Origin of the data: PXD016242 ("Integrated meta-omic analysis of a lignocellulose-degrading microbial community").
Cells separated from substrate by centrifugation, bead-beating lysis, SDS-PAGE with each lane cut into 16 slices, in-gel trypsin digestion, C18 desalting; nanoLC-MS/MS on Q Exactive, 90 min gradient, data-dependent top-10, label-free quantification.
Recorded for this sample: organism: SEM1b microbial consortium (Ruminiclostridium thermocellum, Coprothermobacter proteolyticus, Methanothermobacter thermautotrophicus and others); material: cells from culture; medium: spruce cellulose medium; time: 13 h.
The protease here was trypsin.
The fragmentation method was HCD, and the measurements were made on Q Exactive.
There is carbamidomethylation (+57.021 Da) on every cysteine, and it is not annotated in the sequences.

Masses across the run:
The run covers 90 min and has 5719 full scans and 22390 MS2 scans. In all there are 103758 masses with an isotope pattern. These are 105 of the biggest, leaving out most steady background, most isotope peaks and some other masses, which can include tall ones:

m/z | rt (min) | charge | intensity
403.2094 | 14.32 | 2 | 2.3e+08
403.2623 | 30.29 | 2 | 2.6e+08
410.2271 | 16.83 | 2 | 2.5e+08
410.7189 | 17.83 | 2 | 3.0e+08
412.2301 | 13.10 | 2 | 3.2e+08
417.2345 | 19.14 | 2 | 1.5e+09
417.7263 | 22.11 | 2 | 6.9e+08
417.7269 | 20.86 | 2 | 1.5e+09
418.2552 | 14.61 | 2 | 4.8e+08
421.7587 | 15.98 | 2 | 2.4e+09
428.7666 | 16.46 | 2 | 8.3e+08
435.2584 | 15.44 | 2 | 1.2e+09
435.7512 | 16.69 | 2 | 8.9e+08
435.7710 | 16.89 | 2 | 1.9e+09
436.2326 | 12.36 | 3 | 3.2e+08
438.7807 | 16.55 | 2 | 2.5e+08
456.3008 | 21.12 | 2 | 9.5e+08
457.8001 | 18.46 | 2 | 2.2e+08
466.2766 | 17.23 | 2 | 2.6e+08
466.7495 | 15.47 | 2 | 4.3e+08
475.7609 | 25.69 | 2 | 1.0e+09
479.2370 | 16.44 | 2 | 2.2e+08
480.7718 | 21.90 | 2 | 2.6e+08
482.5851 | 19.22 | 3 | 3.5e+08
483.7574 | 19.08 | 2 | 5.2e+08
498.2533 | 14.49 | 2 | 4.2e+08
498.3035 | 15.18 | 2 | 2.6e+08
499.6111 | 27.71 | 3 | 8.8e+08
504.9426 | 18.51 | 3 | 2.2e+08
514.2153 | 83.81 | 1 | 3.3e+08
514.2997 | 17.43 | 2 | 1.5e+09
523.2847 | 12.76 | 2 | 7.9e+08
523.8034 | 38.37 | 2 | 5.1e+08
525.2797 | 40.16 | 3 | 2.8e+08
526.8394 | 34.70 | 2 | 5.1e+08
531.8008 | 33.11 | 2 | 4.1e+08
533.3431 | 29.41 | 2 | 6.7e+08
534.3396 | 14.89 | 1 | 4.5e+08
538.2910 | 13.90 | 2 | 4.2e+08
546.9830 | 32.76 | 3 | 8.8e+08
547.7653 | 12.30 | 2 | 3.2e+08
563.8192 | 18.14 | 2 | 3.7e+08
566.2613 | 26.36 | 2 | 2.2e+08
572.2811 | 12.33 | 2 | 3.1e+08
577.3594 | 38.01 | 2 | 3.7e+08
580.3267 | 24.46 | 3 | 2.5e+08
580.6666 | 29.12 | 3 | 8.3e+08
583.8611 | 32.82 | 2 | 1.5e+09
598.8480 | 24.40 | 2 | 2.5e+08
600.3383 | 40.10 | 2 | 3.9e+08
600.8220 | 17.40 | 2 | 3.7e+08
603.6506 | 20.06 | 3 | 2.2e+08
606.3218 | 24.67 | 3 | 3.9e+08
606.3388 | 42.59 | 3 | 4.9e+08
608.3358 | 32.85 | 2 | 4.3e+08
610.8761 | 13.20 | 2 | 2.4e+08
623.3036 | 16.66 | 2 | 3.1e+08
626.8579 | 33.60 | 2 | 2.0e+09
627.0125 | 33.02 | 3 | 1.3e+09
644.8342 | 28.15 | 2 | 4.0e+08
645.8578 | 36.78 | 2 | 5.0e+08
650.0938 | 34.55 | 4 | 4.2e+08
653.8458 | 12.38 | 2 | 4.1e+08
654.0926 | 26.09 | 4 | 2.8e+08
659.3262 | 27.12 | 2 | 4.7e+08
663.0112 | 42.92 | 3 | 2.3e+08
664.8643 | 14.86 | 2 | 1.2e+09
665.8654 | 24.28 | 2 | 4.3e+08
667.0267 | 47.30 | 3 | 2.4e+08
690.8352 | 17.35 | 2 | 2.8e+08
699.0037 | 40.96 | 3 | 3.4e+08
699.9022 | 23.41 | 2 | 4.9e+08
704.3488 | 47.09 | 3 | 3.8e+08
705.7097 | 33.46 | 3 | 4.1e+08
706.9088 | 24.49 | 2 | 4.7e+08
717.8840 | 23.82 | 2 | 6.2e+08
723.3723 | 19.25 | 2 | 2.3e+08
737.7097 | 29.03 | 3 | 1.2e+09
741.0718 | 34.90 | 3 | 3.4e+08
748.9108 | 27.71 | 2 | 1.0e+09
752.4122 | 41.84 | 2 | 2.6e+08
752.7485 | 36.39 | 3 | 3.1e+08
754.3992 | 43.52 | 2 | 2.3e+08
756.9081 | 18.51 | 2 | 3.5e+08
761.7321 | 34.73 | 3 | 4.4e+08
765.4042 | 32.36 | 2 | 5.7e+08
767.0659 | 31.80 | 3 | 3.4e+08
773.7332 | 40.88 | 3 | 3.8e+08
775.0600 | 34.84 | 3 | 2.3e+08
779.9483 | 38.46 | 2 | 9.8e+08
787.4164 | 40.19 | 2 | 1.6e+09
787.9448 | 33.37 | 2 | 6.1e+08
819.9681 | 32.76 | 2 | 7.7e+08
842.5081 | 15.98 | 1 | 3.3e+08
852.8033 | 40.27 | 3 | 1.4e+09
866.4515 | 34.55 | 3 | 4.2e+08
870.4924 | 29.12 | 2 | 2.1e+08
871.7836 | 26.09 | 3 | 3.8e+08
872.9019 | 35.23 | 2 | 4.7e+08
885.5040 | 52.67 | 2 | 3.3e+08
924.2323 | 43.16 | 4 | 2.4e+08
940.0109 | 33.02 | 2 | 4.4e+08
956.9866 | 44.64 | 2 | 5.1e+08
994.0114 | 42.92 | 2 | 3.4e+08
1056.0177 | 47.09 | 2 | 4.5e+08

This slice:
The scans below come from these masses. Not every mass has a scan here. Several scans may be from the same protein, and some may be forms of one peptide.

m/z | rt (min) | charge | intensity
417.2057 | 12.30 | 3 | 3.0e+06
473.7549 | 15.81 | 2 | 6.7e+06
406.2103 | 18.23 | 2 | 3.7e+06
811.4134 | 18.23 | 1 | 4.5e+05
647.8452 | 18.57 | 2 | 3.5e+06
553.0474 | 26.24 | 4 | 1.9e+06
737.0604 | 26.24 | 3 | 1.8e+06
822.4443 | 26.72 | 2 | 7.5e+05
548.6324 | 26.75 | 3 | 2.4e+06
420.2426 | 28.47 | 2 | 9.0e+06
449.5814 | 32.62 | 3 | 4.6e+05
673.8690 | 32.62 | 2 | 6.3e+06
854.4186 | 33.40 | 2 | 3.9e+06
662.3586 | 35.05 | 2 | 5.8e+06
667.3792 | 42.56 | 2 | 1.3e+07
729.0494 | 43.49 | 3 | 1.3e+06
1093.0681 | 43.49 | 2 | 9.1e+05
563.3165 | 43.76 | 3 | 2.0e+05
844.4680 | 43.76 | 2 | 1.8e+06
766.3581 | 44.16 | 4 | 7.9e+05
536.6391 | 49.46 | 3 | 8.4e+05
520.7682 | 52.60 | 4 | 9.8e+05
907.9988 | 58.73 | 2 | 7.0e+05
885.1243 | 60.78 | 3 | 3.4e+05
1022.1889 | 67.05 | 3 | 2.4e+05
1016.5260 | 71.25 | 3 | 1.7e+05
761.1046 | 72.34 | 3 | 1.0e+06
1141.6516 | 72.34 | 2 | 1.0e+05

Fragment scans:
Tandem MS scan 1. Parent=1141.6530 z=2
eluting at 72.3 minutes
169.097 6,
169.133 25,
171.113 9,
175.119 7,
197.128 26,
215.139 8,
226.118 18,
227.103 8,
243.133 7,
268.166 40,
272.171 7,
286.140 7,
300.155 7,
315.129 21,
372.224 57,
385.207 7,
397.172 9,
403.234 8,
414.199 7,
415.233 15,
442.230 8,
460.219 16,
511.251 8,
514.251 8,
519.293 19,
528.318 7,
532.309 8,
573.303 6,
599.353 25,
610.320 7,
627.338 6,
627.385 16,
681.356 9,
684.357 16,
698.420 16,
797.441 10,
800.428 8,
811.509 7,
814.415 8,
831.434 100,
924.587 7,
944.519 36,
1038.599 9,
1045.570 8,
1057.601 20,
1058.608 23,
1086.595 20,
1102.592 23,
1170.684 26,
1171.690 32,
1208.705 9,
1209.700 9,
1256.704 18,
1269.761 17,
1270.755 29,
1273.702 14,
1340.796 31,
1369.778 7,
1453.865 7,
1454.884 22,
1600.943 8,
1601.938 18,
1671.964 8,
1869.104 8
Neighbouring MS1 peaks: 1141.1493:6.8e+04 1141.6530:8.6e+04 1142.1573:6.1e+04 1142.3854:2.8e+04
First choice: VAGGEPVAFLAVLLLPTNFPQK with an M+1 precursor, probability 99%
Protein: Hydrogenase expression/formation protein HypE, putative (COPRO5265_0753, B5Y8K3, Coprothermobacter proteolyticus)
Annotated peaks: y3+ at 372.224 | y4+ at 519.293 | y7+ at 831.434 | y8+ at 944.519 | y9+ at 1057.601 | y10+ at 1170.684 | y11+ at 1269.761 | y12+ at 1340.796 | y13+ at 1453.865 | y14+ at 1600.943 | b2+ at 171.113 | b5+ at 414.199 | b6+ at 511.251 | b7+ at 610.320 | b8+ at 681.356 | y7-NH3+ at 814.415 | internal-PVA at 268.166 | internal-AGGE at 315.129 | internal-AFLA at 403.234 | internal-PVAF at 415.233 | internal-PTNF at 460.219 | internal-PVAFL at 528.318 | internal-PVAFLA at 599.353 | y9+ isotope at 1058.608 | y10+ isotope at 1171.690 | y11+ isotope at 1270.755 | y14+ isotope at 1601.938

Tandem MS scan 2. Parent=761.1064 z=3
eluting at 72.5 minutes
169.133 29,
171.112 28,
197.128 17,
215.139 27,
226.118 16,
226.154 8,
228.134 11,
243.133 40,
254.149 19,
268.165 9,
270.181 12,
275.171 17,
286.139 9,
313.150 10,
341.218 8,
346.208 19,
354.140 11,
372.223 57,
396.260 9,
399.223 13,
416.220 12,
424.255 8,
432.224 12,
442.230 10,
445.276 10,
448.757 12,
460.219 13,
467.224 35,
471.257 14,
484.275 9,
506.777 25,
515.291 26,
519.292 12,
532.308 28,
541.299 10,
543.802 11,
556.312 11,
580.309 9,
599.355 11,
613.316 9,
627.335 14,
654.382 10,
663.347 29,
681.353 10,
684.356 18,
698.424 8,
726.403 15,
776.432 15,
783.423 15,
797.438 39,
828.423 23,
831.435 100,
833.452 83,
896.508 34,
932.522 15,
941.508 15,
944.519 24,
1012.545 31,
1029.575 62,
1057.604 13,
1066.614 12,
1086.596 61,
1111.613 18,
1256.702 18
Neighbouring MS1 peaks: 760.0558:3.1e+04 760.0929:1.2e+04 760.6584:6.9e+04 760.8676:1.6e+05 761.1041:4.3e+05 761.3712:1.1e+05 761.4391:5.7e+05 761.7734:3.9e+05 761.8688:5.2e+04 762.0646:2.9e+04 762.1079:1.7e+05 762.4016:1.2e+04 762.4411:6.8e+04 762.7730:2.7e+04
First choice: VAGGEPVAFLAVLLLPTNFPQK, probability 99%
Protein: Hydrogenase expression/formation protein HypE, putative (COPRO5265_0753, B5Y8K3, Coprothermobacter proteolyticus)
Annotated peaks: y2+ at 275.171 | y3+ at 372.223 | y4+ at 519.292 | y7+ at 831.435 | y7++ at 416.220 | y8+ at 944.519 | y9+ at 1057.604 | b2+ at 171.112 | b3+ at 228.134 | b8+ at 681.353 | b9+ at 828.423 | b10+ at 941.508 | b11+ at 1012.545 | b12+ at 1111.613 | b8-H2O+ at 663.347 | internal-PVA at 268.165 | internal-PTN at 313.150 | internal-PTNF at 460.219 | internal-PVAFLA at 599.355

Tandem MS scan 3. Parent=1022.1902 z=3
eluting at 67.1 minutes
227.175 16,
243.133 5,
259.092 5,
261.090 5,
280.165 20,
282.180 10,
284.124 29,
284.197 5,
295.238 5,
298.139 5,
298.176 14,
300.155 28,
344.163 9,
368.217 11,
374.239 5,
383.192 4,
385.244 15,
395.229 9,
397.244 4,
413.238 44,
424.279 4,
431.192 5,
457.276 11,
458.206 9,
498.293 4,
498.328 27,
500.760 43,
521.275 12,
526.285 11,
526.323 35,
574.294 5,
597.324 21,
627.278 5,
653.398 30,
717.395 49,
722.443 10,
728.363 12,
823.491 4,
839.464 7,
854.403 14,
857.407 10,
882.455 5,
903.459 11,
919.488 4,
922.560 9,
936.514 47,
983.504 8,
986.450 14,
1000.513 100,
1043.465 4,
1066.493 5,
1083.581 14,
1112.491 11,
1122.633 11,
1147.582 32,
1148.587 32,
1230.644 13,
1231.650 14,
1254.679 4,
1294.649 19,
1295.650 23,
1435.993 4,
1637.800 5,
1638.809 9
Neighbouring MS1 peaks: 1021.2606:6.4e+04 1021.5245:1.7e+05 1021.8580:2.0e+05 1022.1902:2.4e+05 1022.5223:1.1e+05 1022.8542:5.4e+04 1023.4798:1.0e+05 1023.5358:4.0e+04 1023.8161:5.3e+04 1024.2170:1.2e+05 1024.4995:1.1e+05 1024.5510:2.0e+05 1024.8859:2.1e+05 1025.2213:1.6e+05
First choice: LLEGLPVTVEAMEEGSLFFPGEPVM[Oxidation]NIK with an M+2 precursor, probability 98%
Protein: nicotinate phosphoribosyltransferase (pncB, B5Y9D9, Coprothermobacter proteolyticus)
Annotated peaks: y3+ at 374.239 | y4+ at 521.275 | y6+ at 717.395 | y8+ at 903.459 | y9+ at 1000.513 | y9++ at 500.760 | y10+ at 1147.582 | y10++ at 574.294 | y11+ at 1294.649 | b2+ at 227.175 | b4+ at 413.238 | b5+ at 526.323 | b7+ at 722.443 | b8+ at 823.491 | b9+ at 922.560 | b11+ at 1122.633 | y4-CH4SO+ at 457.276 | y6-CH4SO+ at 653.398 | y8-CH4SO+ at 839.464 | y9-CH4SO+ at 936.514 | y10-CH4SO+ at 1083.581 | y11-CH4SO+ at 1230.644 | b4-H2O+ at 395.229 | b16-H2O+ at 1637.800 | a4+ at 385.244 | a5+ at 498.328 | internal-LE at 243.133 | internal-EE at 259.092 | internal-ME at 261.090 | internal-PVT-H2O at 280.165 | internal-PGE at 284.124 | internal-PVT at 298.176 | internal-LEG at 300.155 | internal-PVM[Oxidation] at 344.163 | internal-GEPV at 383.192 | internal-PVTV at 397.244 | internal-VEAM at 431.192 | internal-PVM[Oxidation]N at 458.206 | internal-PVTVE at 526.285 | internal-PVTVEA at 597.324 | internal-PGEPVM[Oxidation] at 627.278 | y10+ isotope at 1148.587 | y11-CH4SO+ isotope at 1231.650 | y11+ isotope at 1295.650 | b16-H2O+ isotope at 1638.809

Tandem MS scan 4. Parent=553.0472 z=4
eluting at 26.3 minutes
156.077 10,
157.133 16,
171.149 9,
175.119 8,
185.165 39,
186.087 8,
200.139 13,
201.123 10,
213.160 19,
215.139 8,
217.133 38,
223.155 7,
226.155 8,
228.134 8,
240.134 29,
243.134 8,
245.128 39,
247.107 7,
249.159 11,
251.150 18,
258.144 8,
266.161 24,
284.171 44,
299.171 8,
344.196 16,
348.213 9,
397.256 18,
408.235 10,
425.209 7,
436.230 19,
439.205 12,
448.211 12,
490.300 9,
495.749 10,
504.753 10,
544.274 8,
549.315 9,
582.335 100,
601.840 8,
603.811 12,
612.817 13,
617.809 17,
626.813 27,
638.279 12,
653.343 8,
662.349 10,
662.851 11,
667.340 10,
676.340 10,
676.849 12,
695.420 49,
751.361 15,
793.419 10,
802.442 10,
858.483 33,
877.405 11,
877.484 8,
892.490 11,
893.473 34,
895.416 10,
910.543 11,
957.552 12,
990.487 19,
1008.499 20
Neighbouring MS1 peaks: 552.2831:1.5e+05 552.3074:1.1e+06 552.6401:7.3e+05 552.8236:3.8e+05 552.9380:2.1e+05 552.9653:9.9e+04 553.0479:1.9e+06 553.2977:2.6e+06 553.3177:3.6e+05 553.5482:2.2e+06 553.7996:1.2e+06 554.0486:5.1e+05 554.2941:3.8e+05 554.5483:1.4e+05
First choice: EKLEEEHLPFVYLGQLHK, probability 99%
Protein: Hydrogenase expression/formation protein HypE, putative (COPRO5265_0753, B5Y8K3, Coprothermobacter proteolyticus)
Annotated peaks: y2+ at 284.171 | y3+ at 397.256 | y5+ at 582.335 | y6+ at 695.420 | y6++ at 348.213 | y7+ at 858.483 | y8+ at 957.552 | b2+ at 258.144 | b7+ at 895.416 | b7++ at 448.211 | b8+ at 1008.499 | b8++ at 504.753 | b10++ at 626.813 | y2-H2O+ at 266.161 | b2-H2O+ at 240.134 | b7-H2O+ at 877.405 | b7-H2O++ at 439.205 | b8-H2O+ at 990.487 | b8-H2O++ at 495.749 | b9-H2O++ at 544.274 | b10-H2O++ at 617.809 | b11-H2O++ at 667.340 | internal-GQ at 186.087 | internal-LE-CO at 215.139 | internal-PF-CO at 217.133 | internal-HL-CO at 223.155 | internal-LE at 243.134 | internal-PF at 245.128 | internal-HL at 251.150 | internal-LGQ at 299.171 | internal-PFV at 344.196 | internal-GQLH at 436.230

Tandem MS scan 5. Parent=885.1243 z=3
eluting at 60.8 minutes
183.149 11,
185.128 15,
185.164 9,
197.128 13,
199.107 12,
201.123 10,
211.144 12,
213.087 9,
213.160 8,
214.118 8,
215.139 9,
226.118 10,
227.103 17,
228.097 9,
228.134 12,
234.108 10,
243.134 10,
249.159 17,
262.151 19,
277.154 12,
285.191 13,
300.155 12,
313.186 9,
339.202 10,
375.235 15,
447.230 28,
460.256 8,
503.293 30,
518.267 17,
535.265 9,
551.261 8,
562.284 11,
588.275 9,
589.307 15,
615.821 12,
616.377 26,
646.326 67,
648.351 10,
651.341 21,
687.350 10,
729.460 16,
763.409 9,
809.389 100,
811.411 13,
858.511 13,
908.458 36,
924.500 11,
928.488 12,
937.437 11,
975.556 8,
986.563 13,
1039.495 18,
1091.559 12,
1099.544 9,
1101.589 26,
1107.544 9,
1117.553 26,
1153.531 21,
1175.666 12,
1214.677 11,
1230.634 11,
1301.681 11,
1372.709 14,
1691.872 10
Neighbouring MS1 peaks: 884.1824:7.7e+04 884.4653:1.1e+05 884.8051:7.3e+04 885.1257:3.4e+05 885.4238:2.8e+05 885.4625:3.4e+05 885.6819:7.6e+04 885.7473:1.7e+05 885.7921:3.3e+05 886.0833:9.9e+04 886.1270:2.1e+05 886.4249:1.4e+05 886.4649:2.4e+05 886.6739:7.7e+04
First choice: GTSLGIEASFPESYLDQELIQLSR, probability 90%
Protein: Hydrogenase expression/formation protein HypE, putative (COPRO5265_0753, B5Y8K3, Coprothermobacter proteolyticus)
Annotated peaks: y2+ at 262.151 | y3+ at 375.235 | y4+ at 503.293 | y5+ at 616.377 | y6+ at 729.460 | y7+ at 858.511 | y8+ at 986.563 | y9+ at 1101.589 | y10+ at 1214.677 | b3-H2O+ at 228.097

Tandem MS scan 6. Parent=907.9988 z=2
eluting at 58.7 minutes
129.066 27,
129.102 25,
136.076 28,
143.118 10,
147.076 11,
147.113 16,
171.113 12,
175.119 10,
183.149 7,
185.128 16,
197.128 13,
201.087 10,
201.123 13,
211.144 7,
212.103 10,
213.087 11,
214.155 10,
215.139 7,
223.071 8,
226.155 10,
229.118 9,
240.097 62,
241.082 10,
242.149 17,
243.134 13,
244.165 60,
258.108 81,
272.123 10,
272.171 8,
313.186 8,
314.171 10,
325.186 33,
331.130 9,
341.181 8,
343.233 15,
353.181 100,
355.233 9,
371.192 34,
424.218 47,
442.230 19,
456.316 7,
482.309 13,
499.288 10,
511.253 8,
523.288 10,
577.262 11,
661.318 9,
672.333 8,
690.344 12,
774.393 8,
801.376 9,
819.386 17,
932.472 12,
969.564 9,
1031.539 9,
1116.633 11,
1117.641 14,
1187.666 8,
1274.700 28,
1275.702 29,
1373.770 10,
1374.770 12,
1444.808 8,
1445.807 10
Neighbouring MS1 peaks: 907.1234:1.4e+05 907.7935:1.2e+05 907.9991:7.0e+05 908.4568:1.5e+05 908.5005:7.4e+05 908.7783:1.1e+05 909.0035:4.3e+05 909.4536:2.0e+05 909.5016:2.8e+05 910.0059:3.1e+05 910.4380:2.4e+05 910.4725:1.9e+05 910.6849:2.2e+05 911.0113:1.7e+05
First choice: EQLAVSAFAEALEIVPK, probability 99%
Protein: Thermosome subunit beta (thsB, O26885, Methanothermobacter thermautotrophicus)
Annotated peaks: y1+ at 147.113 | y2+ at 244.165 | y3+ at 343.233 | y4+ at 456.316 | y9+ at 969.564 | y10+ at 1116.633 | y11+ at 1187.666 | y12+ at 1274.700 | y13+ at 1373.770 | y14+ at 1444.808 | b2+ at 258.108 | b3+ at 371.192 | b4+ at 442.230 | y1-H2O+ at 129.102 | y2-H2O+ at 226.155 | b2-H2O+ at 240.097 | b2-NH3+ at 241.082 | b3-H2O+ at 353.181 | b4-H2O+ at 424.218 | b5-H2O+ at 523.288 | internal-AV-CO at 143.118 | internal-AV at 171.113 | internal-LA at 185.128 | internal-VP at 197.128 | internal-AE at 201.087 | internal-QL-CO at 214.155 | internal-LE-CO at 215.139 | internal-QL at 242.149 | internal-LE at 243.134 | internal-AEA at 272.123 | internal-QLA at 313.186 | internal-EAL at 314.171 | y10+ isotope at 1117.641 | y12+ isotope at 1275.702 | y13+ isotope at 1374.770 | y14+ isotope at 1445.807

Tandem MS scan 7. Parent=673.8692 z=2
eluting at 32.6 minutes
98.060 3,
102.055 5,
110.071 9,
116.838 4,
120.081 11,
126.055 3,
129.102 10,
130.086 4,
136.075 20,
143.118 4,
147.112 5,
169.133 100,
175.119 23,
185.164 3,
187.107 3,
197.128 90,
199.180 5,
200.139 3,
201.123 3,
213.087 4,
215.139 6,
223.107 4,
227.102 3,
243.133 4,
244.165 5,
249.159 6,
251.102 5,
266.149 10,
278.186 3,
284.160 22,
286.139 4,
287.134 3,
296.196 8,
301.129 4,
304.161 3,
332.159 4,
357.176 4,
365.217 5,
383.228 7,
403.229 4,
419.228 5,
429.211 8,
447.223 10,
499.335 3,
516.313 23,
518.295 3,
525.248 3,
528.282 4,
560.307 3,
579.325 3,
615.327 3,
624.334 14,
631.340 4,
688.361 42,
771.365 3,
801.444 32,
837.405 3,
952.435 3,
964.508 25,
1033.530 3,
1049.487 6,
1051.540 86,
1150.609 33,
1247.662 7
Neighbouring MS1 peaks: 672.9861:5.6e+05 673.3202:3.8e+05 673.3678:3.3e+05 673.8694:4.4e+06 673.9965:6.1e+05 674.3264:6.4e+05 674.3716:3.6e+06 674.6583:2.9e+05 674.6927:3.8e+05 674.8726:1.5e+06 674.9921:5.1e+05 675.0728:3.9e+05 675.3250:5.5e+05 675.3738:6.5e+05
First choice: VPVSYIGDLVER, probability 99%
Protein: Hydrogenase expression/formation protein HypE, putative (COPRO5265_0753, B5Y8K3, Coprothermobacter proteolyticus)
Annotated peaks: y1+ at 175.119 | y2+ at 304.161 | y3+ at 403.229 | y4+ at 516.313 | y5+ at 631.340 | y6+ at 688.361 | y7+ at 801.444 | y8+ at 964.508 | y9+ at 1051.540 | y10+ at 1150.609 | y11+ at 1247.662 | y11++ at 624.334 | b2+ at 197.128 | b3+ at 296.196 | b4+ at 383.228 | y2-NH3+ at 287.134 | y9-H2O+ at 1033.530 | y11-H2O++ at 615.327 | b3-H2O+ at 278.186 | b4-H2O+ at 365.217 | b5-H2O+ at 528.282 | a2+ at 169.133 | internal-VS at 187.107 | internal-SY-CO at 223.107 | internal-SY at 251.102 | internal-PVS-H2O at 266.149 | internal-PVS at 284.160 | internal-IGD at 286.139 | internal-PVSY at 447.223 | internal-PVSYI at 560.307 | immonium E at 102.055 | immonium Y at 136.075
Apparently also in the isolation window: HYLIDEVTPDEEFSVAR (3+, m/z 673.99): b2+ at 301.129 | y5+ at 579.325 | b6+ at 771.365 | y7+ at 837.405 | y8+ at 952.435 | y9+ at 1049.487

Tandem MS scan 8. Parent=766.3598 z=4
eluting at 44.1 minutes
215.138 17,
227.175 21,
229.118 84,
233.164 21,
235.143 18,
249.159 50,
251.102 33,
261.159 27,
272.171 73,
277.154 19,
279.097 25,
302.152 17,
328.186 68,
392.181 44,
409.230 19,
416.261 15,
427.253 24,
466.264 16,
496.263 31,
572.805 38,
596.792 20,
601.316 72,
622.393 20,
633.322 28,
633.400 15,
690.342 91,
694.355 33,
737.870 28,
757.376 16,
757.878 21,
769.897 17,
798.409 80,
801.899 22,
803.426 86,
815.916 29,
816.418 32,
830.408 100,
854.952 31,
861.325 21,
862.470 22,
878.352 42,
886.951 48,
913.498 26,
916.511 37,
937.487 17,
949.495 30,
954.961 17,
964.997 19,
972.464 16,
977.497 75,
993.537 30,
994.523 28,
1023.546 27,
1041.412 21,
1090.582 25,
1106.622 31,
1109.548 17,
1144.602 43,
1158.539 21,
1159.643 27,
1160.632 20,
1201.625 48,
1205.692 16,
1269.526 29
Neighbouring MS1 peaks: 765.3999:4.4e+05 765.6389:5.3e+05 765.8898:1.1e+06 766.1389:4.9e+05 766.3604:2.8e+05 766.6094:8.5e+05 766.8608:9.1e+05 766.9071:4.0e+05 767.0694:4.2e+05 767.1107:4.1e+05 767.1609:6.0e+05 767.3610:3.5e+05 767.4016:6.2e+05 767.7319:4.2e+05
First choice: IYDADGNEYIDYVGSWGPMILGHSHPR, probability 99%
Protein: Glutamate-1-semialdehyde 2,1-aminomutase (hemL, A3DIF3, Acetivibrio thermocellus)
Annotated peaks: y2+ at 272.171 | y3+ at 409.230 | y4+ at 496.263 | y5+ at 633.322 | y6+ at 690.342 | y7+ at 803.426 | y8+ at 916.511 | y10+ at 1144.602 | y10++ at 572.805 | y11+ at 1201.625 | y11++ at 601.316 | y12++ at 694.355 | y13++ at 737.870 | y15++ at 815.916 | y17++ at 954.961 | b2+ at 277.154 | b3+ at 392.181 | b8+ at 878.352 | b9+ at 1041.412 | b11+ at 1269.526 | y14-H2O++ at 757.376 | b8-NH3+ at 861.325 | a2+ at 249.159 | internal-IL at 227.175 | internal-YD-CO at 251.102 | internal-YD at 279.097 | y14-H2O++ isotope at 757.878 | y15++ isotope at 816.418
Apparently also in the isolation window: DIVVLNSAAALYVGK (2+, m/z 766.94): b2+ at 229.118 | b3+ at 328.186 | b4+ at 427.253 | y4+ at 466.264 | y10+ at 993.537 | y11+ at 1106.622 | y12+ at 1205.692

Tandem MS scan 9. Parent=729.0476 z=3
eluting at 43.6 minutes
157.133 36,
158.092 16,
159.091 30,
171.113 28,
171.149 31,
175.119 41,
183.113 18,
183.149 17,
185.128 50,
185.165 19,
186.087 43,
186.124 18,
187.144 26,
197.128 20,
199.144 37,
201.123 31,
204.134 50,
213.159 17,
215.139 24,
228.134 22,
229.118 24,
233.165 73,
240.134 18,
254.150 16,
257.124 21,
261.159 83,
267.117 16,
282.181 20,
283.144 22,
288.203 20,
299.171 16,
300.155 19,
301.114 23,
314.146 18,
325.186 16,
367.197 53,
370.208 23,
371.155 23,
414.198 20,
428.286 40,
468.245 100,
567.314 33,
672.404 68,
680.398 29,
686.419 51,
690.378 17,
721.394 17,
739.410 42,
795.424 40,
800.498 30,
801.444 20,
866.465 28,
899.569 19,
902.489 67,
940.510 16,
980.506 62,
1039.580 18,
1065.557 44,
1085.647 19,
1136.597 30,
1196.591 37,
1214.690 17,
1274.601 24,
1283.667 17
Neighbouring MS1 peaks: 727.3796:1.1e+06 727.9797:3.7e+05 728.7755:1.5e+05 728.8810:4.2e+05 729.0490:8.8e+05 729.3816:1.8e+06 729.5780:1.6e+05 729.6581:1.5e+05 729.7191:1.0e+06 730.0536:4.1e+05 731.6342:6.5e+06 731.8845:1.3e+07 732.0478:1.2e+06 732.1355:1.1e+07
First choice: LAIGGAQQYFGVNADLVTYGK, probability 99%
Protein: Glutamate-1-semialdehyde 2,1-aminomutase (hemL, A3DIF3, Acetivibrio thermocellus)
Annotated peaks: y2+ at 204.134 | y3+ at 367.197 | y4+ at 468.245 | y5+ at 567.314 | y6+ at 680.398 | y7+ at 795.424 | y8+ at 866.465 | y9+ at 980.506 | y11+ at 1136.597 | y12+ at 1283.667 | b2+ at 185.128 | b8+ at 739.410 | y2-H2O+ at 186.124 | b8-H2O+ at 721.394 | a2+ at 157.133 | internal-GGA at 186.087 | internal-IGG at 228.134 | internal-GAQ at 257.124 | internal-AIGG at 299.171 | internal-ADL at 300.155 | internal-NAD at 301.114 | internal-GGAQ at 314.146 | internal-NADL at 414.198

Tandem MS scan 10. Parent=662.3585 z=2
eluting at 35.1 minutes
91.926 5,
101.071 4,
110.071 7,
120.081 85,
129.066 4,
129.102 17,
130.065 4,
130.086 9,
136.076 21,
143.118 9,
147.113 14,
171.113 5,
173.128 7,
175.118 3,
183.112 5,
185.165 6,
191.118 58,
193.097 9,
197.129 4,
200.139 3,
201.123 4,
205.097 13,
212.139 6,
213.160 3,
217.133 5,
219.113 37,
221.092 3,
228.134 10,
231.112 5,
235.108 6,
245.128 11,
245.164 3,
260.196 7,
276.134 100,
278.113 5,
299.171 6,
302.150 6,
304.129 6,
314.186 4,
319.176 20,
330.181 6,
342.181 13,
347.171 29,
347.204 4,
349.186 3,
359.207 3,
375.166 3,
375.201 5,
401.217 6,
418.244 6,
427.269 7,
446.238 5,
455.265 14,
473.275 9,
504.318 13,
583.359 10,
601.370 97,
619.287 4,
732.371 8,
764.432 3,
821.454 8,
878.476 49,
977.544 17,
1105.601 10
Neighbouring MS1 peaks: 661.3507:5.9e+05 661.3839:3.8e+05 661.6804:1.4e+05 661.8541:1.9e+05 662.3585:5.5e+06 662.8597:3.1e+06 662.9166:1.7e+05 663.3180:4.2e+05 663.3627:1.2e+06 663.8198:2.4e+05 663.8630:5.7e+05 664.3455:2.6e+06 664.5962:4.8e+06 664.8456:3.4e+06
First choice: AFGAVGGYPPFIK, probability 99%
Protein: Glutamate-1-semialdehyde 2,1-aminomutase (hemL, A3DIF3, Acetivibrio thermocellus)
Annotated peaks: y1+ at 147.113 | y2+ at 260.196 | y4+ at 504.318 | y5+ at 601.370 | y6+ at 764.432 | y7+ at 821.454 | y8+ at 878.476 | y9+ at 977.544 | y11+ at 1105.601 | b2+ at 219.113 | b3+ at 276.134 | b4+ at 347.171 | b5+ at 446.238 | y1-H2O+ at 129.102 | y1-NH3+ at 130.086 | a2+ at 191.118 | a4+ at 319.176 | a5+ at 418.244 | internal-GA-CO at 101.071 | internal-GA at 129.066 | internal-AV-CO at 143.118 | internal-AV at 171.113 | internal-GY-CO at 193.097 | internal-FG at 205.097 | internal-PF-CO at 217.133 | internal-GY at 221.092 | internal-GAV at 228.134 | internal-PF at 245.128 | internal-GGY at 278.113 | internal-PPF at 342.181 | internal-GGYP at 375.166 | internal-FGAV at 375.201 | internal-PPFI at 455.265 | immonium F at 120.081 | immonium Y at 136.076

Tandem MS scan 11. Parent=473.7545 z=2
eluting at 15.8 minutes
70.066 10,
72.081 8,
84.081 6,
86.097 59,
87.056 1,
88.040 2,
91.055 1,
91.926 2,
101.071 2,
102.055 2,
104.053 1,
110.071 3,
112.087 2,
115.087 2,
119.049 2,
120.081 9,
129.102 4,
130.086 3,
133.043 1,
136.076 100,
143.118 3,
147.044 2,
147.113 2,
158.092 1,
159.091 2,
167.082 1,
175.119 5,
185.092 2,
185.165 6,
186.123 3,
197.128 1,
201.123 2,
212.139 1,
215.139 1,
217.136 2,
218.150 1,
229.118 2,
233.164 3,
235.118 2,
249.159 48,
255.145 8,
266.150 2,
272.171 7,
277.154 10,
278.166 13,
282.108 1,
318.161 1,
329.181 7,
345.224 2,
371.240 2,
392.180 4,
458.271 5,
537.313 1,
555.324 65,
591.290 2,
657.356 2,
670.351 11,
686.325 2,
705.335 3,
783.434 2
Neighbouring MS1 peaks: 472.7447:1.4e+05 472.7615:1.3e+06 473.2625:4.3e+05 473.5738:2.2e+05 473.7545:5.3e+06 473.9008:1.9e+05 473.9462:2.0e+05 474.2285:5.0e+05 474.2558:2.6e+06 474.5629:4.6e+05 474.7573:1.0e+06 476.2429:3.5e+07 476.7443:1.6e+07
First choice: YLDPSVPR, probability 99%
Protein: nicotinate phosphoribosyltransferase (pncB, B5Y9D9, Coprothermobacter proteolyticus)
Annotated peaks: y1+ at 175.119 | y2+ at 272.171 | y3+ at 371.240 | y4+ at 458.271 | y5+ at 555.324 | y5++ at 278.166 | y6+ at 670.351 | y7+ at 783.434 | b2+ at 277.154 | b3+ at 392.180 | y1-NH3+ at 158.092 | y2-NH3+ at 255.145 | y5-H2O+ at 537.313 | a2+ at 249.159 | internal-PS-H2O at 167.082 | internal-PS at 185.092 | internal-VP at 197.128 | internal-LD-CO at 201.123 | internal-LD at 229.118 | immonium P at 70.066 | immonium V at 72.081 | immonium L/I at 86.097 | immonium D at 88.040 | immonium R-NH3 at 112.087 | immonium Y at 136.076

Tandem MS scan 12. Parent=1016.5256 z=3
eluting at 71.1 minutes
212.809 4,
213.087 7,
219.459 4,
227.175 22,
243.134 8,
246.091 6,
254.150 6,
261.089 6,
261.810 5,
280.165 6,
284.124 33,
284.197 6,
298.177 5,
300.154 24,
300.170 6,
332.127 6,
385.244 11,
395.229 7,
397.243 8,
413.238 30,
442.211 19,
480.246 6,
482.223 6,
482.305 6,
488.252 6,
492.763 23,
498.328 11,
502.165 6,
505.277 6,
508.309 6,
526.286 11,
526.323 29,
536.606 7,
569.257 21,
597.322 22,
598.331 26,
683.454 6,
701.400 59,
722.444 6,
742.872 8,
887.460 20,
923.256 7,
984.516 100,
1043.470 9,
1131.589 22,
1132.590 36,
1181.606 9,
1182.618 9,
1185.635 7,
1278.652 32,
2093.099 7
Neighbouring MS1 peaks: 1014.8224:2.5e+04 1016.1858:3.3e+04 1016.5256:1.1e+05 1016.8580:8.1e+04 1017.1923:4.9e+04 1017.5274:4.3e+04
First choice: LLEGLPVTVEAMEEGSLFFPGEPVMNIK with an M+1 precursor, probability 90%
Protein: nicotinate phosphoribosyltransferase (pncB, B5Y9D9, Coprothermobacter proteolyticus)
Annotated peaks: y4+ at 505.277 | y6+ at 701.400 | y8+ at 887.460 | y9+ at 984.516 | y9++ at 492.763 | y10+ at 1131.589 | y11+ at 1278.652 | b2+ at 227.175 | b4+ at 413.238 | b5+ at 526.323 | b7+ at 722.444 | y4-NH3+ at 488.252 | b4-H2O+ at 395.229 | b5-H2O+ at 508.309 | a4+ at 385.244 | a5+ at 498.328 | internal-LE at 243.134 | internal-MN at 246.091 | internal-ME at 261.089 | internal-PVT-H2O at 280.165 | internal-PGE at 284.124 | internal-PVT at 298.177 | internal-LEG at 300.154 | internal-EAM at 332.127 | internal-PVTV at 397.243 | internal-PVMN at 442.211 | internal-PGEPV at 480.246 | internal-PVTVE at 526.286 | internal-PVTVEA at 597.322 | internal-PVTVEA isotope at 598.331 | y10+ isotope at 1132.590

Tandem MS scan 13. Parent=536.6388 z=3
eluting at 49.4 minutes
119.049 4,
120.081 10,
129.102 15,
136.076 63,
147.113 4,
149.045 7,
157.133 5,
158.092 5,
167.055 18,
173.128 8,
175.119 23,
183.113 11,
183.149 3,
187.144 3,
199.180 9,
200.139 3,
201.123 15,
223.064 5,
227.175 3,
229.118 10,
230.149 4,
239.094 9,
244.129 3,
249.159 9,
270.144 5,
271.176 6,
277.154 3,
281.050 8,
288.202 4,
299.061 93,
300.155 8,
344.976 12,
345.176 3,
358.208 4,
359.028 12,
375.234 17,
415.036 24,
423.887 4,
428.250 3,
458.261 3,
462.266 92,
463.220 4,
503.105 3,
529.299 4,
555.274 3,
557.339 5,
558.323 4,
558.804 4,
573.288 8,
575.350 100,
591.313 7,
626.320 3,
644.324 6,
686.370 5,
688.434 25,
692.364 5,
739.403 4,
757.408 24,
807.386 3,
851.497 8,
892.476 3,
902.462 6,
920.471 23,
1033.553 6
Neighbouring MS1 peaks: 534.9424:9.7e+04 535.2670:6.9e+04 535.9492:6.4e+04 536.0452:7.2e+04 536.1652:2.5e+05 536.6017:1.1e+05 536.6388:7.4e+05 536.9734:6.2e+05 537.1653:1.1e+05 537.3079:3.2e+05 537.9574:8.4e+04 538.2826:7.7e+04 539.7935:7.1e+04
First choice: LDTKDLAYILSSIR, probability 99%
Protein: nicotinate phosphoribosyltransferase (pncB, B5Y9D9, Coprothermobacter proteolyticus)
Annotated peaks: y1+ at 175.119 | y2+ at 288.202 | y3+ at 375.234 | y4+ at 462.266 | y5+ at 575.350 | y6+ at 688.434 | y7+ at 851.497 | b2+ at 229.118 | b4+ at 458.261 | b5+ at 573.288 | b6+ at 686.370 | b7+ at 757.408 | b8+ at 920.471 | b9+ at 1033.553 | y1-NH3+ at 158.092 | y2-NH3+ at 271.176 | y3-NH3+ at 358.208 | y5-H2O+ at 557.339 | y5-NH3+ at 558.323 | b5-H2O+ at 555.274 | b7-H2O+ at 739.403 | b8-H2O+ at 902.462 | a2+ at 201.123 | a8+ at 892.476 | internal-IL-CO at 199.180 | internal-IL at 227.175 | internal-TK at 230.149 | internal-KD at 244.129 | internal-YI-CO at 249.159 | internal-YI at 277.154 | internal-DLA at 300.155 | internal-DTK at 345.176 | internal-KDLA at 428.250 | internal-DLAY at 463.220 | immonium Y at 136.076

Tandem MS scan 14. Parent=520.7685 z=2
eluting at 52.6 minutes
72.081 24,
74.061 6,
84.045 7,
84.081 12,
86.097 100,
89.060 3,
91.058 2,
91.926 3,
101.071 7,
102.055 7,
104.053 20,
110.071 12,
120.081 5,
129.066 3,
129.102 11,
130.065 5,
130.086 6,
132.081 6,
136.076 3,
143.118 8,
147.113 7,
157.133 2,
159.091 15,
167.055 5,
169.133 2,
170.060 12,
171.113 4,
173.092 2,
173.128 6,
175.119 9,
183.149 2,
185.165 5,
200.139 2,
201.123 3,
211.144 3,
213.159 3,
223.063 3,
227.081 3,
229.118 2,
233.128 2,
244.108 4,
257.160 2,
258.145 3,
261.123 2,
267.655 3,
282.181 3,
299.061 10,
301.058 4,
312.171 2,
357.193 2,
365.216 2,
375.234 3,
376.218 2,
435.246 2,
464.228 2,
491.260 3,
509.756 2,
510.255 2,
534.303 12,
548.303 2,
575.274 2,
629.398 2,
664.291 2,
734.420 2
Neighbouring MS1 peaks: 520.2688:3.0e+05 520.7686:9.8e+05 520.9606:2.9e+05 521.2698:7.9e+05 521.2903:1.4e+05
First choice: no reliable match

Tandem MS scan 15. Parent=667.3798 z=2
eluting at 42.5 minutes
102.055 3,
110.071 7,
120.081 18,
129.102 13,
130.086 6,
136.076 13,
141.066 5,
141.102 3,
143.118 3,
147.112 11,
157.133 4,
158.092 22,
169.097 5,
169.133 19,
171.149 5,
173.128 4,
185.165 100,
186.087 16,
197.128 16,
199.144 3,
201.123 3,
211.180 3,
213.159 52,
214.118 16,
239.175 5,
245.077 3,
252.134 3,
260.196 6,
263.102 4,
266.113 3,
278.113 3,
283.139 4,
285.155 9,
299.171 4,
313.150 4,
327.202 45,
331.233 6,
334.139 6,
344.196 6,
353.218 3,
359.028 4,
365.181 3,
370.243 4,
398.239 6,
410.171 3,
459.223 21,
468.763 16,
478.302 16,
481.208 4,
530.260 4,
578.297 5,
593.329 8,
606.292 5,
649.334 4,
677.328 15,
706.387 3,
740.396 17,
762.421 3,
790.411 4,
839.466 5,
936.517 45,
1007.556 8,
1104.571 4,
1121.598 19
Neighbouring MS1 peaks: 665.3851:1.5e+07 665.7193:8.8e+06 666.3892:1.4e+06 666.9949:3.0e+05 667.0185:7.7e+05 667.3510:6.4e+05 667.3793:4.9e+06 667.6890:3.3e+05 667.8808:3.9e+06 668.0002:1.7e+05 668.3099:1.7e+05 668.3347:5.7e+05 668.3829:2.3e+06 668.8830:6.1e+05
First choice: IVNAPVFDFALK, probability 99%
Protein: nicotinate phosphoribosyltransferase (pncB, B5Y9D9, Coprothermobacter proteolyticus)
Annotated peaks: y1+ at 147.112 | y2+ at 260.196 | y3+ at 331.233 | y4+ at 478.302 | y5+ at 593.329 | y6+ at 740.396 | y7+ at 839.466 | y8+ at 936.517 | y8++ at 468.763 | y9+ at 1007.556 | y10+ at 1121.598 | b2+ at 213.159 | b3+ at 327.202 | b4+ at 398.239 | y1-H2O+ at 129.102 | y1-NH3+ at 130.086 | y10-NH3+ at 1104.571 | a2+ at 185.165 | a4+ at 370.243 | internal-AP-CO at 141.102 | internal-NA-CO at 158.092 | internal-AP at 169.097 | internal-PV-CO at 169.133 | internal-NA at 186.087 | internal-PV at 197.128 | internal-VN at 214.118 | internal-FD at 263.102 | internal-NAP at 283.139 | internal-VNA at 285.155 | internal-DFA at 334.139 | internal-PVF at 344.196 | internal-FDF at 410.171 | internal-PVFD at 459.223 | internal-FDFA at 481.208 | internal-PVFDF at 606.292 | internal-PVFDFA at 677.328 | immonium F at 120.081

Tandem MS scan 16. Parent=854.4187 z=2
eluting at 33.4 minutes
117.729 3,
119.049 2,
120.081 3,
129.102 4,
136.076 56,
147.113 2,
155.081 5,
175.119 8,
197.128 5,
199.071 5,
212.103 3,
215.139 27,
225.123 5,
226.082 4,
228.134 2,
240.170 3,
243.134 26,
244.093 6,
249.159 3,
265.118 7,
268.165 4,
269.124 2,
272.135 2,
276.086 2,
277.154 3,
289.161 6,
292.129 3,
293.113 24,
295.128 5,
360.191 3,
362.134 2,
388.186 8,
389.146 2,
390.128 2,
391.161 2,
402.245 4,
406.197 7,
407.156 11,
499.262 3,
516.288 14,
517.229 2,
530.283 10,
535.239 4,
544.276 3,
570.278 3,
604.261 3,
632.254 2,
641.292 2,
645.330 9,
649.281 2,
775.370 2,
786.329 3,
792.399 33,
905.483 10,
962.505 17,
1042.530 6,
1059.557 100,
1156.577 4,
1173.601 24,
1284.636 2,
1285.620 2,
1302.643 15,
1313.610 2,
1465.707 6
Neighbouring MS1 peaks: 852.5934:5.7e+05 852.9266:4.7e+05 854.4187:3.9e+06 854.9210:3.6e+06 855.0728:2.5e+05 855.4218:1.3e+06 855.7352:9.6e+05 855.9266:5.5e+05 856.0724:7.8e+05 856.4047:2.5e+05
First choice: ELYENPGIFENINR, probability 99%
Protein: Glutamate-1-semialdehyde 2,1-aminomutase (hemL, A3DIF3, Acetivibrio thermocellus)
Annotated peaks: y1+ at 175.119 | y2+ at 289.161 | y3+ at 402.245 | y4+ at 516.288 | y5+ at 645.330 | y6+ at 792.399 | y7+ at 905.483 | y8+ at 962.505 | y9+ at 1059.557 | y9++ at 530.283 | y10+ at 1173.601 | y11+ at 1302.643 | y12+ at 1465.707 | b2+ at 243.134 | b3+ at 406.197 | b4+ at 535.239 | b5+ at 649.281 | y2-NH3+ at 272.135 | y4-NH3+ at 499.262 | y6-NH3+ at 775.370 | y9-NH3+ at 1042.530 | y10-NH3+ at 1156.577 | y11-H2O+ at 1284.636 | y11-NH3+ at 1285.620 | b2-H2O+ at 225.123 | b3-H2O+ at 388.186 | b4-H2O+ at 517.229 | b5-NH3+ at 632.254 | b7-NH3+ at 786.329 | a2+ at 215.139 | internal-PG at 155.081 | internal-NP at 212.103 | internal-EN-H2O at 226.082 | internal-NI at 228.134 | internal-EN at 244.093 | internal-LY-CO at 249.159 | internal-YE-CO at 265.118 | internal-PGI at 268.165 | internal-NPG at 269.124 | internal-LY at 277.154 | internal-YE at 293.113 | internal-YEN-H2O at 389.146 | internal-FEN at 391.161 | internal-YEN at 407.156 | internal-PGIFE at 544.276 | immonium F at 120.081 | immonium Y at 136.076

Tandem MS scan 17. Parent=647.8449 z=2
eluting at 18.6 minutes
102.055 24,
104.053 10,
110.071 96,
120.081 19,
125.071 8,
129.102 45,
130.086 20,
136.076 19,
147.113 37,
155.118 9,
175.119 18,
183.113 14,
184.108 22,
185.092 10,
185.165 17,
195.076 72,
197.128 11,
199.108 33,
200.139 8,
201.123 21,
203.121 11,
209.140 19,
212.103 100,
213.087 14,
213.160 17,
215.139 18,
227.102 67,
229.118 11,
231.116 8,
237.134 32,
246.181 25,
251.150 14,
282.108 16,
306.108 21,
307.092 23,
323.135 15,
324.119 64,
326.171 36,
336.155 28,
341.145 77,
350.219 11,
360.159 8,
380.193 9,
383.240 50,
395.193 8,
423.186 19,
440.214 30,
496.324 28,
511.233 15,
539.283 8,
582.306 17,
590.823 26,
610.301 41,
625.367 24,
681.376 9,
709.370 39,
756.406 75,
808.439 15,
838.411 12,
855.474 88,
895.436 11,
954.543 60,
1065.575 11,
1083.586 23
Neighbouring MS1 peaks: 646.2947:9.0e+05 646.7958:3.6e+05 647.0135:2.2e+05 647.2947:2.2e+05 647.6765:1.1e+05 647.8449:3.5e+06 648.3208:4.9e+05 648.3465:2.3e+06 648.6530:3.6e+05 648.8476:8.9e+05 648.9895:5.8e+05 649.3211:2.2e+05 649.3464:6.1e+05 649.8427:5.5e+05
First choice: NPEVVMELHVK, probability 99%
Protein: nicotinate phosphoribosyltransferase (pncB, B5Y9D9, Coprothermobacter proteolyticus)
Annotated peaks: y1+ at 147.113 | y2+ at 246.181 | y3+ at 383.240 | y4+ at 496.324 | y5+ at 625.367 | y6+ at 756.406 | y7+ at 855.474 | y8+ at 954.543 | y9+ at 1083.586 | y10++ at 590.823 | b2+ at 212.103 | b3+ at 341.145 | b4+ at 440.214 | b5+ at 539.283 | y1-H2O+ at 129.102 | y1-NH3+ at 130.086 | y9-H2O+ at 1065.575 | y10-NH3++ at 582.306 | b2-NH3+ at 195.076 | b3-H2O+ at 323.135 | b3-NH3+ at 324.119 | b4-NH3+ at 423.186 | a2+ at 184.108 | internal-PE-CO at 199.108 | internal-EV-CO at 201.123 | internal-VM-CO at 203.121 | internal-HV-CO at 209.140 | internal-PE at 227.102 | internal-EV at 229.118 | internal-VM at 231.116 | internal-HV at 237.134 | internal-LH at 251.150 | internal-PEV at 326.171 | internal-LHV at 350.219 | internal-VME at 360.159 | internal-ELH at 380.193 | internal-MELH at 511.233 | immonium E at 102.055 | immonium M at 104.053 | immonium H at 110.071

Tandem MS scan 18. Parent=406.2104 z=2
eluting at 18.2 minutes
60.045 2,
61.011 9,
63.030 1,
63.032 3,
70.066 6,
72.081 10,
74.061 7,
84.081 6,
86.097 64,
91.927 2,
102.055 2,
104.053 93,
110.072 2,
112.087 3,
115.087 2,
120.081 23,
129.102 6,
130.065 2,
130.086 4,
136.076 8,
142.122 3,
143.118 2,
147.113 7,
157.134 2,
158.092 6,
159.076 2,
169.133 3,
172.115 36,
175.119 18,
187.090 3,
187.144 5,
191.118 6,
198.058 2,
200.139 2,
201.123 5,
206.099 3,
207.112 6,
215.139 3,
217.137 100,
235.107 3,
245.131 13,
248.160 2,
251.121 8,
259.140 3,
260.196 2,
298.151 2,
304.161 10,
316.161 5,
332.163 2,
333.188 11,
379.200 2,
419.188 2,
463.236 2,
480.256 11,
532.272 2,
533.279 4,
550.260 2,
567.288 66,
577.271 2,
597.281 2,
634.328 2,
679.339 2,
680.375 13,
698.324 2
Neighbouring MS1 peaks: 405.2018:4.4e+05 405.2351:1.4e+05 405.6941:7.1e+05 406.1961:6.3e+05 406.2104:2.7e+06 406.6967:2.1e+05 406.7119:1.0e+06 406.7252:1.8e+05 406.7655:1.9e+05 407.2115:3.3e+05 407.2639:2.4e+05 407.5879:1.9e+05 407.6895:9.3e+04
First choice: MLSFGTR, probability 99%
Protein: nicotinate phosphoribosyltransferase (pncB, B5Y9D9, Coprothermobacter proteolyticus)
Annotated peaks: y1+ at 175.119 | y3+ at 333.188 | y4+ at 480.256 | y5+ at 567.288 | y6+ at 680.375 | b2+ at 245.131 | b3+ at 332.163 | y1-NH3+ at 158.092 | y2-NH3+ at 259.140 | y3-NH3+ at 316.161 | y5-NH3+ at 550.260 | a2+ at 217.137 | internal-GT at 159.076 | internal-LS at 201.123 | internal-SF-CO at 207.112 | internal-SF at 235.107 | immonium S at 60.045 | immonium T at 74.061 | immonium L/I at 86.097 | immonium M at 104.053 | immonium R-NH3 at 112.087 | immonium F at 120.081

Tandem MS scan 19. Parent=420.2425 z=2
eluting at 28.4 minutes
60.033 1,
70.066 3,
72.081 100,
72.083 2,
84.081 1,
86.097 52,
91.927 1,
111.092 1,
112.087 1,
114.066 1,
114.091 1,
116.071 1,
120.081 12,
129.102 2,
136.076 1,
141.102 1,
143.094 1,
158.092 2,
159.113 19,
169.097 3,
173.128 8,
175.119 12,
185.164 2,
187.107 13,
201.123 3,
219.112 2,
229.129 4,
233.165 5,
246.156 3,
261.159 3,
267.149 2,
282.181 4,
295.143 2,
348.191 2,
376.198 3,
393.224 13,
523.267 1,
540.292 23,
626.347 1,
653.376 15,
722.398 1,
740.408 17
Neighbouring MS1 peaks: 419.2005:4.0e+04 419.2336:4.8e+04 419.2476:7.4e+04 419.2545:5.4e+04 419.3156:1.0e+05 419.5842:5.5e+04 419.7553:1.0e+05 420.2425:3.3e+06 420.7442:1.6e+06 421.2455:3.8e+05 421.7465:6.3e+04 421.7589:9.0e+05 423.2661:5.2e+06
First choice: VSLFFAR, probability 99%
Protein: Glutamate-1-semialdehyde 2,1-aminomutase (hemL, A3DIF3, Acetivibrio thermocellus)
Annotated peaks: y1+ at 175.119 | y2+ at 246.156 | y3+ at 393.224 | y4+ at 540.292 | y5+ at 653.376 | y6+ at 740.408 | b2+ at 187.107 | y1-NH3+ at 158.092 | y2-NH3+ at 229.129 | y3-NH3+ at 376.198 | y4-NH3+ at 523.267 | y6-H2O+ at 722.398 | b2-H2O+ at 169.097 | b3-H2O+ at 282.181 | a2+ at 159.113 | internal-SL-CO at 173.128 | internal-SL at 201.123 | internal-FA at 219.112 | internal-LF-CO at 233.165 | internal-LF at 261.159 | internal-FF-CO at 267.149 | internal-FF at 295.143 | internal-SLF at 348.191 | immonium V at 72.081 | immonium L/I at 86.097 | immonium R-NH3 at 112.087 | immonium F at 120.081

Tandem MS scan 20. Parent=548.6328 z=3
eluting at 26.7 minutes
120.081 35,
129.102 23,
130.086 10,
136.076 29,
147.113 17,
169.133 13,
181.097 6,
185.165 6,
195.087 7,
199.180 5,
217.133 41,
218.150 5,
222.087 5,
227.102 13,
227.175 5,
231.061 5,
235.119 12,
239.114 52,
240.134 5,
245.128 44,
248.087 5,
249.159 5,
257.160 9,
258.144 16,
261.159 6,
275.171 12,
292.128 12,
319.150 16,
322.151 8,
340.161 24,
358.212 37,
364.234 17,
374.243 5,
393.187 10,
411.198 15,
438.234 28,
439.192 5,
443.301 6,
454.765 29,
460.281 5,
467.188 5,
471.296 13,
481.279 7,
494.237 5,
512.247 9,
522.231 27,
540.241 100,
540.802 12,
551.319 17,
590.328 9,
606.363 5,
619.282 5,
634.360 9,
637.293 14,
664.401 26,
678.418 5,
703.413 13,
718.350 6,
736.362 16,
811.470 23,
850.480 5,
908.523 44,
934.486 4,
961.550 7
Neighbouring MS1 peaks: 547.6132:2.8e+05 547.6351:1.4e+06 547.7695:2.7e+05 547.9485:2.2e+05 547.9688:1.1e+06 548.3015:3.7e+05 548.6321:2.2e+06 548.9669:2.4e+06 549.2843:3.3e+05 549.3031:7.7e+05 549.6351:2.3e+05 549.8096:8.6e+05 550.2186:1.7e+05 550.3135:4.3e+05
First choice: THTAEPVPFLLYQK, probability 99%
Protein: Proposed homoserine kinase (Cthe_1292, A3DEZ5, Acetivibrio thermocellus)
Annotated peaks: y1+ at 147.113 | y2+ at 275.171 | y3+ at 438.234 | y4+ at 551.319 | y5+ at 664.401 | y6+ at 811.470 | y7+ at 908.523 | y7++ at 454.765 | b2+ at 239.114 | b3+ at 340.161 | b4+ at 411.198 | b5+ at 540.241 | b6+ at 637.293 | b6++ at 319.150 | b7+ at 736.362 | y1-H2O+ at 129.102 | y1-NH3+ at 130.086 | y2-H2O+ at 257.160 | y2-NH3+ at 258.144 | b3-H2O+ at 322.151 | b4-H2O+ at 393.187 | b5-H2O+ at 522.231 | b6-H2O+ at 619.282 | b7-H2O+ at 718.350 | a5+ at 512.247 | internal-LL-CO at 199.180 | internal-PF-CO at 217.133 | internal-EP at 227.102 | internal-LL at 227.175 | internal-PF at 245.128 | internal-FL at 261.159 | internal-YQ at 292.128 | internal-PFL at 358.212 | internal-FLL at 374.243 | internal-HTAE at 439.192 | internal-PFLL at 471.296 | internal-PFLLY at 634.360 | immonium F at 120.081 | immonium Y at 136.076

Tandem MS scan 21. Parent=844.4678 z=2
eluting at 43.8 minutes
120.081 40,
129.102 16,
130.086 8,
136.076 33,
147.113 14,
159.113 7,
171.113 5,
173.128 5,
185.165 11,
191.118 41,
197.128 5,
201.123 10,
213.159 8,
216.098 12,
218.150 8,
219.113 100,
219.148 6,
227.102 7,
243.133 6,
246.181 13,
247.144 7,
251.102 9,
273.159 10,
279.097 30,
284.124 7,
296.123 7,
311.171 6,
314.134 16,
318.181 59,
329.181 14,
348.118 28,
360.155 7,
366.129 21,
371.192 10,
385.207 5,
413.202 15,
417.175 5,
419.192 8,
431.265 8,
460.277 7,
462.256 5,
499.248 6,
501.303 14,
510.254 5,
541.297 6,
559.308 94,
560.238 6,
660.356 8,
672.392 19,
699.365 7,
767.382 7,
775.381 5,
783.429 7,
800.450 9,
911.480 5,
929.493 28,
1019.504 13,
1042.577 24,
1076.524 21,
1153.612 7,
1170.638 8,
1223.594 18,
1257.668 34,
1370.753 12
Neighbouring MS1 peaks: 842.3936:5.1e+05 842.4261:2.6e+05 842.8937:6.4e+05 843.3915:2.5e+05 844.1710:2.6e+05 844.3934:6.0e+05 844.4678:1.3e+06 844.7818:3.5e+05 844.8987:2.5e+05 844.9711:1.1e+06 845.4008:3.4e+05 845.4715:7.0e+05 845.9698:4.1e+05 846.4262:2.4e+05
First choice: AFVLSQLEQLPSEVK, probability 99%
Protein: nicotinate phosphoribosyltransferase (pncB, B5Y9D9, Coprothermobacter proteolyticus)
Annotated peaks: y1+ at 147.113 | y2+ at 246.181 | y4+ at 462.256 | y5+ at 559.308 | y6+ at 672.392 | y7+ at 800.450 | y8+ at 929.493 | y9+ at 1042.577 | y10+ at 1170.638 | y11+ at 1257.668 | y12+ at 1370.753 | b2+ at 219.113 | b3+ at 318.181 | b4+ at 431.265 | y1-H2O+ at 129.102 | y1-NH3+ at 130.086 | y5-H2O+ at 541.297 | y7-NH3+ at 783.429 | y8-H2O+ at 911.480 | y10-NH3+ at 1153.612 | a2+ at 191.118 | internal-LS-CO at 173.128 | internal-VL-CO at 185.165 | internal-LS at 201.123 | internal-VL at 213.159 | internal-SQ at 216.098 | internal-FV-CO at 219.148 | internal-LE at 243.133 | internal-FV at 247.144 | internal-PSE-H2O at 296.123 | internal-LSQ-H2O at 311.171 | internal-PSE at 314.134 | internal-LSQ at 329.181 | internal-QLE at 371.192 | internal-PSEV at 413.202 | internal-QLEQ at 499.248 | immonium F at 120.081

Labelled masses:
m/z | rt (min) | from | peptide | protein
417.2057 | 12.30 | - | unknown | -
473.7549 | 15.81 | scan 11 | YLDPSVPR | pncB
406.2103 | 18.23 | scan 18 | MLSFGTR | pncB
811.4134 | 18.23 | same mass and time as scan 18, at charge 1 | MLSFGTR | pncB
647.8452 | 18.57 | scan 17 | NPEVVMELHVK | pncB
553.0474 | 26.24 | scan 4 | EKLEEEHLPFVYLGQLHK | Hydrogenase expression/formation protein HypE, putative (B5Y8K3)
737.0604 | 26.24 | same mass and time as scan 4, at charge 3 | EKLEEEHLPFVYLGQLHK | Hydrogenase expression/formation protein HypE, putative (B5Y8K3)
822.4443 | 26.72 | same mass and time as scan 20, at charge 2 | THTAEPVPFLLYQK | Proposed homoserine kinase (A3DEZ5)
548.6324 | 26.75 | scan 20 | THTAEPVPFLLYQK | Proposed homoserine kinase (A3DEZ5)
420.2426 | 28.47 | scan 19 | VSLFFAR | hemL
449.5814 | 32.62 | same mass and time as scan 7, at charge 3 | VPVSYIGDLVER | Hydrogenase expression/formation protein HypE, putative (B5Y8K3)
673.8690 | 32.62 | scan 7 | VPVSYIGDLVER | Hydrogenase expression/formation protein HypE, putative (B5Y8K3)
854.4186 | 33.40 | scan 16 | ELYENPGIFENINR | hemL
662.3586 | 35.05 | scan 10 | AFGAVGGYPPFIK | hemL
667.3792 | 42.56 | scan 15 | IVNAPVFDFALK | pncB
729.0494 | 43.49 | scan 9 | LAIGGAQQYFGVNADLVTYGK | hemL
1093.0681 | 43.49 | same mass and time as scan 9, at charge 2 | LAIGGAQQYFGVNADLVTYGK | hemL
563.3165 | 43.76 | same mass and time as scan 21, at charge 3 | AFVLSQLEQLPSEVK | pncB
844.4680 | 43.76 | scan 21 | AFVLSQLEQLPSEVK | pncB
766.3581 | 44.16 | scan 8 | IYDADGNEYIDYVGSWGPMILGHSHPR | hemL
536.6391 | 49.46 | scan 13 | LDTKDLAYILSSIR | pncB
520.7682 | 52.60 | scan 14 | unknown | -
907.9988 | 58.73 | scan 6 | EQLAVSAFAEALEIVPK | thsB
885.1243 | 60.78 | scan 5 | GTSLGIEASFPESYLDQELIQLSR | Hydrogenase expression/formation protein HypE, putative (B5Y8K3)
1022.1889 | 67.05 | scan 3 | LLEGLPVTVEAMEEGSLFFPGEPVM[Oxidation]NIK with an M+2 precursor | pncB
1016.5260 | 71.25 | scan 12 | LLEGLPVTVEAMEEGSLFFPGEPVMNIK with an M+1 precursor | pncB
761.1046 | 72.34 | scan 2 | VAGGEPVAFLAVLLLPTNFPQK | Hydrogenase expression/formation protein HypE, putative (B5Y8K3)
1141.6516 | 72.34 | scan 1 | VAGGEPVAFLAVLLLPTNFPQK with an M+1 precursor | Hydrogenase expression/formation protein HypE, putative (B5Y8K3)

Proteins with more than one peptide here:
- Scans 1, 2, 4, 5 and 7: 4 peptides of Hydrogenase expression/formation protein HypE, putative (COPRO5265_0753, B5Y8K3, Coprothermobacter proteolyticus). These scans cover residues 5-16, 73-94, 214-237 and 264-281 of its 310 residues.
- Scans 3, 11, 12, 13, 15, 17, 18 and 21: 7 peptides of nicotinate phosphoribosyltransferase (pncB, B5Y9D9, Coprothermobacter proteolyticus). These scans cover residues 35-45, 66-93, 132-138, 199-206, 236-249, 289-300 and 365-379 of its 395 residues.
- Scans 8, 9, 10, 16 and 19: 5 peptides of Glutamate-1-semialdehyde 2,1-aminomutase (hemL, A3DIF3, Acetivibrio thermocellus). These scans cover residues 27-39, 46-72, 247-267, 316-329 and 416-422 of its 427 residues.